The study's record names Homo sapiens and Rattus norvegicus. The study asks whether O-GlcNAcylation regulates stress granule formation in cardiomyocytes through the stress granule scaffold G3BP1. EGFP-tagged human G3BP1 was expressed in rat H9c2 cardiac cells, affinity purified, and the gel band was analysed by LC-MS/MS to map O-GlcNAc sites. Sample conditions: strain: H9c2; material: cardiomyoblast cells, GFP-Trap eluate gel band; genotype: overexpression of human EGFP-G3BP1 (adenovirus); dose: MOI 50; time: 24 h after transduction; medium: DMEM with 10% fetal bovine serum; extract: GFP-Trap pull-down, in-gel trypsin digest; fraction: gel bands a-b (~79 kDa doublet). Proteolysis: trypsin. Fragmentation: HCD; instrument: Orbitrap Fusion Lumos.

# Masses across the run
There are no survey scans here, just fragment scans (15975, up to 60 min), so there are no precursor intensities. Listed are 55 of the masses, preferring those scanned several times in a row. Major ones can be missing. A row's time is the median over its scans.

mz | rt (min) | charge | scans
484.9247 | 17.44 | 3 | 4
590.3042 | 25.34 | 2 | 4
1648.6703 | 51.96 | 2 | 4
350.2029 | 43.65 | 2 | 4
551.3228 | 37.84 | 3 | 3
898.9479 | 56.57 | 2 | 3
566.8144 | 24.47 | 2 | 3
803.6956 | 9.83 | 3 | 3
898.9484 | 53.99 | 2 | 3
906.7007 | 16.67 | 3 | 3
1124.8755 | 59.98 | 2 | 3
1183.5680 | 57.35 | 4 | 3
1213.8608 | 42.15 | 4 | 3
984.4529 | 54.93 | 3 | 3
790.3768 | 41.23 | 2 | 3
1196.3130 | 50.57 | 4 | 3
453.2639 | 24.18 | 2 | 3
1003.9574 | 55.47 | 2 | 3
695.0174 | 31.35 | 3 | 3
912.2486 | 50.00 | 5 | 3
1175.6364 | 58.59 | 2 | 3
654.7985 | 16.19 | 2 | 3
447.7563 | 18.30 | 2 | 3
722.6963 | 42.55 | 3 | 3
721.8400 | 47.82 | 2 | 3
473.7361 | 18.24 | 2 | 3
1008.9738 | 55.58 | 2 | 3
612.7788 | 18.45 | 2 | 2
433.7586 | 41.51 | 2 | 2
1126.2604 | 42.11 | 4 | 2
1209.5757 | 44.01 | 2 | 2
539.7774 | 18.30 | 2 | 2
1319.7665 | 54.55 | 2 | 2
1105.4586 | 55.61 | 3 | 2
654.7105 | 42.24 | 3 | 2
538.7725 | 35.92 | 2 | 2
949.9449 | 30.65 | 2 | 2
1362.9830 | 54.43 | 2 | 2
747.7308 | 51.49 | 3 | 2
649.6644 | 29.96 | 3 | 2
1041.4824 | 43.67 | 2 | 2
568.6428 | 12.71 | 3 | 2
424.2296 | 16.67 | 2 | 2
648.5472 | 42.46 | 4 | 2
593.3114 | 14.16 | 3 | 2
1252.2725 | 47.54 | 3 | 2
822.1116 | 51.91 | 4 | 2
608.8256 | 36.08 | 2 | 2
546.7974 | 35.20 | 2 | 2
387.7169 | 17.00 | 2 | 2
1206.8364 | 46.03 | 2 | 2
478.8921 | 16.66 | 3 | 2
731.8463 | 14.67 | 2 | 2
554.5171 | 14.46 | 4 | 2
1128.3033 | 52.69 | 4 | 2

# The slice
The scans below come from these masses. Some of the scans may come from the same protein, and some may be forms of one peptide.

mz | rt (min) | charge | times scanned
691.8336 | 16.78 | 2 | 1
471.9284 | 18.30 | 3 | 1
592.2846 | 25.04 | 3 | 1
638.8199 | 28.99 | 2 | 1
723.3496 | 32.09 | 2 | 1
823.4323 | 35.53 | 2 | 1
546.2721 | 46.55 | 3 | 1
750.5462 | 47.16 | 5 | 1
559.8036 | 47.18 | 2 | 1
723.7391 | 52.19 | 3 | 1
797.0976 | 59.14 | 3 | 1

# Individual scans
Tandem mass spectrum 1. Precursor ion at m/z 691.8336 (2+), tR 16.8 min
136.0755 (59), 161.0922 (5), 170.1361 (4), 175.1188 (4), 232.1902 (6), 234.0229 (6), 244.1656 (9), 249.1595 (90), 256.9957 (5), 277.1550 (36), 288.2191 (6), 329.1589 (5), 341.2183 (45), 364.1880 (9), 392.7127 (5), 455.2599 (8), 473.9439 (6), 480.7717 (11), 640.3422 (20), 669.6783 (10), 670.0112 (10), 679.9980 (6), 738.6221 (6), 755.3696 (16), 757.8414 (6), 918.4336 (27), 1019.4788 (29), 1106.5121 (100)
Ion assignments:
y2	244.17
y3	341.22
y4	455.26
y6	640.34
y7	755.37
y8	918.43
y9	1019.48
y10	1106.51
b2	277.16
b3	364.19
a2	249.16
imm Y	136.08
Candidates:
1. YLSTYDGQNPPK | 0.99
From: NF-kappa-B-repressing factor (Nkrf, A0A0U1RRZ3, Rattus norvegicus)

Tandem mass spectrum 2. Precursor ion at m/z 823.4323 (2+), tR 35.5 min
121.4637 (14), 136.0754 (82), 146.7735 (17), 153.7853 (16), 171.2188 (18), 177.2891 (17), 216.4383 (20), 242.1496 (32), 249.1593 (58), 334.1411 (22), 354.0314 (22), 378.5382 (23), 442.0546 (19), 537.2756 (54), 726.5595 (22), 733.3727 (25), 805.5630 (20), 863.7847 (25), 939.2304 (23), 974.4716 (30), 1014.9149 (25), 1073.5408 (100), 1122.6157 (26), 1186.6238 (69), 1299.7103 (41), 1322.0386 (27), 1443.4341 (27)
Ion assignments:
b6	733.37
b9	974.47
b10	1073.54
b10²⁺	537.28
b11	1186.62
b12	1299.71
Candidates:
1. RTM[+15.9949]IQSPSGVILQEA | 0.85
From: Desmoplakin (DSP, P15924, Homo sapiens)

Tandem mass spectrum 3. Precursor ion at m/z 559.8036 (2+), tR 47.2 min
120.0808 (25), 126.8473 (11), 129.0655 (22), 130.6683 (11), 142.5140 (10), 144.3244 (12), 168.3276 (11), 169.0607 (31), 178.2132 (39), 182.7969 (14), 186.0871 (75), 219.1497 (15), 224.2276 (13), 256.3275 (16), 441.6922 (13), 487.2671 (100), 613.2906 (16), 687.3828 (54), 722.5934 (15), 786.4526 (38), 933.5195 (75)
Ion assignments:
y4	487.27
y6	687.38
y7	786.45
y8	933.52
b2	186.09
b2-NH3	169.06
imm F	120.08
Candidates:
1. GQFVSLPGWK | 0.90
From: Advillin (Avil, Q9WU06, Rattus norvegicus)

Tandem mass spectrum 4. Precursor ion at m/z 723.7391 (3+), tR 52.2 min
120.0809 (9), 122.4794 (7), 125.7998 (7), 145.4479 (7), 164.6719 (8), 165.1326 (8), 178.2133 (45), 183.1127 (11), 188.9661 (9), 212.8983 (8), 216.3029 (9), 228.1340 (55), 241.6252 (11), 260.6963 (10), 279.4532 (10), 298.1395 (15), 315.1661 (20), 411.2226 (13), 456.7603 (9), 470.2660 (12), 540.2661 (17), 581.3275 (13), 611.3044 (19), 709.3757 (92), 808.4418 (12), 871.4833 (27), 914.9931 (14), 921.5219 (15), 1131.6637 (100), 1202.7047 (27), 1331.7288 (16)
Ion assignments:
y6	709.38
y7	808.44
y8	921.52
y10	1131.66
y11	1202.70
y12	1331.73
y16²⁺	871.48
y17²⁺	914.99
b3	228.13
PAE internal	298.14
PAEL internal	411.22
PAELE internal	540.27
PAELEA internal	611.30
Candidates:
1. GAVISPAELEAPILVPHTAQR | 0.90
From: Vacuolar protein sorting-associated protein 52 homolog (Vps52, O55166, Rattus norvegicus)

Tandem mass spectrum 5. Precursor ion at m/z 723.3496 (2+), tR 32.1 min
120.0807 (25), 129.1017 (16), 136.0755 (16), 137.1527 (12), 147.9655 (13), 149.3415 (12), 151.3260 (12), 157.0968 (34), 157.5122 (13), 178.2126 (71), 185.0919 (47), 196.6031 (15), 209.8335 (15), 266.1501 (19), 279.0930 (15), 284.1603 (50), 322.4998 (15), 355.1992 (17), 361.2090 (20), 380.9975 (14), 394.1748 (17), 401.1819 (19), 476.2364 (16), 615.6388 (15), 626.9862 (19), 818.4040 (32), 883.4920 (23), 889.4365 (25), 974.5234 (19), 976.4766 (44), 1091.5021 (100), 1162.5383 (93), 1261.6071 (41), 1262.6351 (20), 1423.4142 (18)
Ion assignments:
y3	361.21
y4	476.24
y7	818.40
y8	889.44
y9	976.48
y10	1091.50
y11	1162.54
y12	1261.61
b2	185.09
b3	284.16
b4	355.20
y1-H2O	129.10
b3-H2O	266.15
a2	157.10
WVD internal	401.18
Candidates:
1. SPVADSAGWVDVDK | 0.99
From: Sulfide:quinone oxidoreductase, mitochondrial (Sqor, A0A9K3Y7D1, Rattus norvegicus)

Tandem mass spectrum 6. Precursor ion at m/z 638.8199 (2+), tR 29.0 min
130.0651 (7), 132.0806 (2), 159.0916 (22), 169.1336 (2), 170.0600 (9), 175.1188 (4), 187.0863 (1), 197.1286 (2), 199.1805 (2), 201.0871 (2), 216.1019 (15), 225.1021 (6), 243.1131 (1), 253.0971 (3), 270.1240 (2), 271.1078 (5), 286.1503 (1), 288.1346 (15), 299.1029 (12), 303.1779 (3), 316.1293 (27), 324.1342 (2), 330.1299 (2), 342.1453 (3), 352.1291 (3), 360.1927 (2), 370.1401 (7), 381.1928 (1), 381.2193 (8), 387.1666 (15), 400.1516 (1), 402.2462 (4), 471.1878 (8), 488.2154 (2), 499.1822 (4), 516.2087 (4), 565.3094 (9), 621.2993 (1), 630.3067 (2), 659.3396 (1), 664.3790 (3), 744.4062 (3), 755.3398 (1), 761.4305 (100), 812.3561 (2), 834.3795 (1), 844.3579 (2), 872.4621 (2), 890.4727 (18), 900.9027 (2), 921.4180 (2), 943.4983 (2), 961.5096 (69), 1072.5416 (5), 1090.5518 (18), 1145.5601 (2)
Ion assignments:
y1	175.12
y2	303.18
y3	402.25
y4	565.31
y5	664.38
y6	761.43
y6²⁺	381.22
y7	890.47
y8	961.51
y9	1090.55
b2	316.13
b3	387.17
b4	516.21
y2-NH3	286.15
y6-NH3	744.41
y7-H2O	872.46
y8-H2O	943.50
y9-H2O	1072.54
a2	288.13
a4	488.22
prec-NH3²⁺	630.31
PV-CO internal	169.13
PV internal	197.13
EA internal	201.09
EAE internal	330.13
PVY internal	360.19
imm W	159.09
Candidates:
1. WEAEPVYVQR | 0.99
From: Zinc-alpha-2-glycoprotein (AZGP1, P25311, Homo sapiens)

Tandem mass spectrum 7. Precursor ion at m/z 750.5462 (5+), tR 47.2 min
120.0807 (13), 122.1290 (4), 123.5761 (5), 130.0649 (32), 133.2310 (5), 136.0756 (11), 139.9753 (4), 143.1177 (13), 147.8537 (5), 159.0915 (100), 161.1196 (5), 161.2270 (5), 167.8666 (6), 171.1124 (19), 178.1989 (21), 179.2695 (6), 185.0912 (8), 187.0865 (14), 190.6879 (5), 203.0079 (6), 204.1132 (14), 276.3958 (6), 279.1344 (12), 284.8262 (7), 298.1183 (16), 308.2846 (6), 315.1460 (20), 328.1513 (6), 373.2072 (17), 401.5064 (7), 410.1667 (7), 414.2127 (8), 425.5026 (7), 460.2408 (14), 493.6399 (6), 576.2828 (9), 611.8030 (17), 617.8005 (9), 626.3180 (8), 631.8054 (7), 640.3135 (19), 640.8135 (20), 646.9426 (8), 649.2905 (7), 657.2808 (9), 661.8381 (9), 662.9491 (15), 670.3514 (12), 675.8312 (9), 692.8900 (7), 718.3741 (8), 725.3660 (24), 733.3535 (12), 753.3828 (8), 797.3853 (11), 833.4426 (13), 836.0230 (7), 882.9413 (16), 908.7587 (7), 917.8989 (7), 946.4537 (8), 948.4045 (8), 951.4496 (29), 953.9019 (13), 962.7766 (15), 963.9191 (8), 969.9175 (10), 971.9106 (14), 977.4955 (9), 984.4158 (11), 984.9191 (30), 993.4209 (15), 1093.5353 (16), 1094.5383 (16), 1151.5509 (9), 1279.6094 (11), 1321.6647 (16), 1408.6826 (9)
Ion assignments: no assignments
Candidates: none found

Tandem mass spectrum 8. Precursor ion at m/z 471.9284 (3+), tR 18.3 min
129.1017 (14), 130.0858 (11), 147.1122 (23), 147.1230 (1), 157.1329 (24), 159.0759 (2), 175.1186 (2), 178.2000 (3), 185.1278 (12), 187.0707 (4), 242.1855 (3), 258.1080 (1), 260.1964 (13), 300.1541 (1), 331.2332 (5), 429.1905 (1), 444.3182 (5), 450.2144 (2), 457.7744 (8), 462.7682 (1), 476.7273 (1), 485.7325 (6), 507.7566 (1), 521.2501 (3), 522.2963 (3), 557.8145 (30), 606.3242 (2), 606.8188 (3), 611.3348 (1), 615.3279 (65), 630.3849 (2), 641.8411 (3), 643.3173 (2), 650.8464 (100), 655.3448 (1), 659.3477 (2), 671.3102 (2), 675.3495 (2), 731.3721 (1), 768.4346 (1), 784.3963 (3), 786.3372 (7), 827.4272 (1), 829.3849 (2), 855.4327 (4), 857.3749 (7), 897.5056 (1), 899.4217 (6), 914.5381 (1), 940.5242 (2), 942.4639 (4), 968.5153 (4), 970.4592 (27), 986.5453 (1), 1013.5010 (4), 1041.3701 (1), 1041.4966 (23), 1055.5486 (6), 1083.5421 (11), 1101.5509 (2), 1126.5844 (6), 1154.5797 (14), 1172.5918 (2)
Ion assignments:
y1	147.11
y2	260.20
y3	331.23
y4	444.32
y6	630.38
y8	914.54
y8²⁺	457.77
y9²⁺	522.30
y10²⁺	557.81
y11²⁺	615.33
y12²⁺	650.85
b2	185.13
b3	300.15
b7	784.40
b9	970.46
b9²⁺	485.73
b10	1083.54
b11	1154.58
y1-H2O	129.10
y1-NH3	130.09
y2-H2O	242.19
y11-H2O²⁺	606.32
y11-NH3²⁺	606.82
y12-H2O²⁺	641.84
b9-H2O²⁺	476.73
a2	157.13
a9	942.46
a10	1055.55
a11	1126.58
AD-CO internal	159.08
AD internal	187.07
EQ internal	258.11
Candidates:
1. IADAEQRGELALK | 0.90
2. IADAEQRGELAIK | 0.10
I/L variants: identical fragment masses.
From: Keratin, type II cytoskeletal 5 (KRT5, P13647, Homo sapiens) (or a close relative), a common contaminant

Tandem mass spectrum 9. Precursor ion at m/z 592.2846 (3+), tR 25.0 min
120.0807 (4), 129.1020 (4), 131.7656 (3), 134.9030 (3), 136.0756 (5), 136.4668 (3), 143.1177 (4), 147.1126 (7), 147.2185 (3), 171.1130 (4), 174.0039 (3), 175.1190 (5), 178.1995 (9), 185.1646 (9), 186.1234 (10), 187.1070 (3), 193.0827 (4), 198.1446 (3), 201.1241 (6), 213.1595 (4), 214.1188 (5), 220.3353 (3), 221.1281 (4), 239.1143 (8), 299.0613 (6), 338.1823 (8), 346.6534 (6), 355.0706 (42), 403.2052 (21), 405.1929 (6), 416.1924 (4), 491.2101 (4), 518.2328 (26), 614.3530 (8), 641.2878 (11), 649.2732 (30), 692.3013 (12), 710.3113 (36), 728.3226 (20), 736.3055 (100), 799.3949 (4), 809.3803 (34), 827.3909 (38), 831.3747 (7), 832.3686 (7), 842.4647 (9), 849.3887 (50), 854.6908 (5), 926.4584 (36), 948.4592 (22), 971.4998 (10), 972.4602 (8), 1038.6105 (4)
Ion assignments:
y1	175.12
y3	403.21
y4	518.23
y5	649.27
y6	736.31
y7	849.39
y8	948.46
b2	239.11
b3	338.18
b6	641.29
b7	728.32
b8	827.39
b9	926.46
y7-H2O	831.37
y7-NH3	832.37
y7-H2O²⁺	416.19
b7-H2O	710.31
b8-H2O	809.38
b8-H2O²⁺	405.19
a8	799.39
VL-CO internal	185.16
VS internal	187.11
LS internal	201.12
VL internal	213.16
Candidates:
1. THVSDTSVVLSMDNNR | 0.99
From: Keratin, type II cytoskeletal 5 (KRT5, P13647, Homo sapiens) (or a close relative), a common contaminant

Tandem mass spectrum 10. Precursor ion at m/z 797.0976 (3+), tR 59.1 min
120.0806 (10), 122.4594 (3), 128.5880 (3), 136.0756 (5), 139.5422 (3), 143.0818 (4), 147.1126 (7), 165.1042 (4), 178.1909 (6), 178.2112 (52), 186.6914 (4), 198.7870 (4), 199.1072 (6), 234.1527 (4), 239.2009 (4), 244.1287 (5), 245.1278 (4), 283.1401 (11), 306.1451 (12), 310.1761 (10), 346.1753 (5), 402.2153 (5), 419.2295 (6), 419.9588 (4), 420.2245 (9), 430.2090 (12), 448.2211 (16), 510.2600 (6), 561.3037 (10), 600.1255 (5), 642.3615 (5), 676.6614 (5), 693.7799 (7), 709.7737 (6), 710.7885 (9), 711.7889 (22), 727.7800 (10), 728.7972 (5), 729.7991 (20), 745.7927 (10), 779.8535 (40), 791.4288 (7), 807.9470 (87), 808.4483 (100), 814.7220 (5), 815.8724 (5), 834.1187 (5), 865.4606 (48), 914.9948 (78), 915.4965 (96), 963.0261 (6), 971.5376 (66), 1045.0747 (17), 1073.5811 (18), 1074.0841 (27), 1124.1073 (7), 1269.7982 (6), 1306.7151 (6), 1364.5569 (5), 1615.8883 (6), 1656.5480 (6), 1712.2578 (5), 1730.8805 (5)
Ion assignments:
y1	147.11
y2	310.18
y4	510.26
y14²⁺	807.95
y15²⁺	865.46
y16²⁺	914.99
y18²⁺	1045.07
y19²⁺	1073.58
y20²⁺	1124.11
b2	143.08
b3	244.13
b5	448.22
b6	561.30
y17-NH3²⁺	963.03
b4-H2O	283.14
b5-H2O	430.21
b7-H2O	642.36
a5	420.22
prec-NH3³⁺	791.43
TGF internal	306.15
TGFI internal	419.23
imm F	120.08
imm Y	136.08
y14²⁺ iso1	808.45
y16²⁺ iso1	915.50
y19²⁺ iso1	1074.08
Candidates:
1. AATGFIVDPVSNLRLPVEEAYK | 0.98
From: Desmoplakin (DSP, P15924, Homo sapiens)

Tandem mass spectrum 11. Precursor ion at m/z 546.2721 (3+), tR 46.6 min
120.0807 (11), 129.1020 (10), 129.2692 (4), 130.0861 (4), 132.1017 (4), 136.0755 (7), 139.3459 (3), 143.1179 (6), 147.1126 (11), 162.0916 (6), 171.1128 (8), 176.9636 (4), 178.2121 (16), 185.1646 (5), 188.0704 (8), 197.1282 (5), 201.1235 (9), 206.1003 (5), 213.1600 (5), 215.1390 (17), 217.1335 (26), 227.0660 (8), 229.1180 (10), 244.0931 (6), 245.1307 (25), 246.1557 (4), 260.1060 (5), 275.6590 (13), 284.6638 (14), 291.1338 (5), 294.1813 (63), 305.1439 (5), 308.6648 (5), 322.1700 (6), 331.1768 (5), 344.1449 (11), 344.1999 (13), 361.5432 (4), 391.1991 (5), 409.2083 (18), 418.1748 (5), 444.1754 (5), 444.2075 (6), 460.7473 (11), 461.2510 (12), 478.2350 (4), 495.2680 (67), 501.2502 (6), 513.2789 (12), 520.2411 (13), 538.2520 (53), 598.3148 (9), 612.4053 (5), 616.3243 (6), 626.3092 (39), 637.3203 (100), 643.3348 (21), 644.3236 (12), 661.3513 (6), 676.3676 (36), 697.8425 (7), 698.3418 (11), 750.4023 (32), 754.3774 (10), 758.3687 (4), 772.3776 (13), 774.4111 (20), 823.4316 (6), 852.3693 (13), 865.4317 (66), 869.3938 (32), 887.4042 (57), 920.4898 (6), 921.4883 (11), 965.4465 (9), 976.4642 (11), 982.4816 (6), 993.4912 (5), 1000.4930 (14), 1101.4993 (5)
Ion assignments:
y1	147.11
y2	294.18
y3	409.21
y4	538.25
y5	637.32
y6	750.40
y7	865.43
y8	993.49
y11²⁺	697.84
y12²⁺	754.38
b4	513.28
b5	644.32
b6	772.38
b7	887.40
b7²⁺	444.21
b8	1000.49
y1-H2O	129.10
y1-NH3	130.09
y3-H2O	391.20
y4-H2O	520.24
y8-NH3	976.46
b4-H2O	495.27
b5-H2O	626.31
b7-H2O	869.39
b8-H2O	982.48
a2	215.14
a5	616.32
LV-CO internal	185.16
DL-CO internal	201.12
LV internal	213.16
DL internal	229.12
QD internal	244.09
MQ internal	260.11
VED internal	344.14
imm F	120.08
y11²⁺ iso1	698.34
Candidates:
1. ELRNMQDLVEDFK | 0.99
From: Keratin, type II cytoskeletal 5 (KRT5, P13647, Homo sapiens) (or a close relative), a common contaminant

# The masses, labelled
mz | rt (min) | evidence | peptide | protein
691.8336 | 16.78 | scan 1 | YLSTYDGQNPPK | Nkrf
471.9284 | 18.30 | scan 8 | IADAEQRGELALK | KRT5 of Homo sapiens (or a close relative), a contaminant
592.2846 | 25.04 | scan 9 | THVSDTSVVLSMDNNR | KRT5 of Homo sapiens (or a close relative), a contaminant
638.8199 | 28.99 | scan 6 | WEAEPVYVQR | AZGP1
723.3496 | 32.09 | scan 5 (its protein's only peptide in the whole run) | SPVADSAGWVDVDK | Sqor (rests on one peptide)
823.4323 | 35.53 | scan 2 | RTM[+15.9949]IQSPSGVILQEA | DSP
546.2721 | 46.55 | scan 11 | ELRNMQDLVEDFK | KRT5 of Homo sapiens (or a close relative), a contaminant
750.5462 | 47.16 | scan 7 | unlabelled | -
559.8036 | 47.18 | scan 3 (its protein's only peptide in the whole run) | GQFVSLPGWK | Avil (rests on one peptide)
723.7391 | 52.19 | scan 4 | GAVISPAELEAPILVPHTAQR | Vps52
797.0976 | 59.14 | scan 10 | AATGFIVDPVSNLRLPVEEAYK | DSP

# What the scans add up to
- Scans 2 and 10: 2 peptides of Desmoplakin (DSP, P15924, Homo sapiens). These scans cover residues 982-996 and 2296-2317 of its 2871 residues.
- Scans 8, 9 and 11: 3 peptides of Keratin, type II cytoskeletal 5 (KRT5, P13647, Homo sapiens), a common contaminant. These scans cover residues 243-255, 316-331 and 414-426 of its 590 residues. 2 of the peptides could also come from a close relative.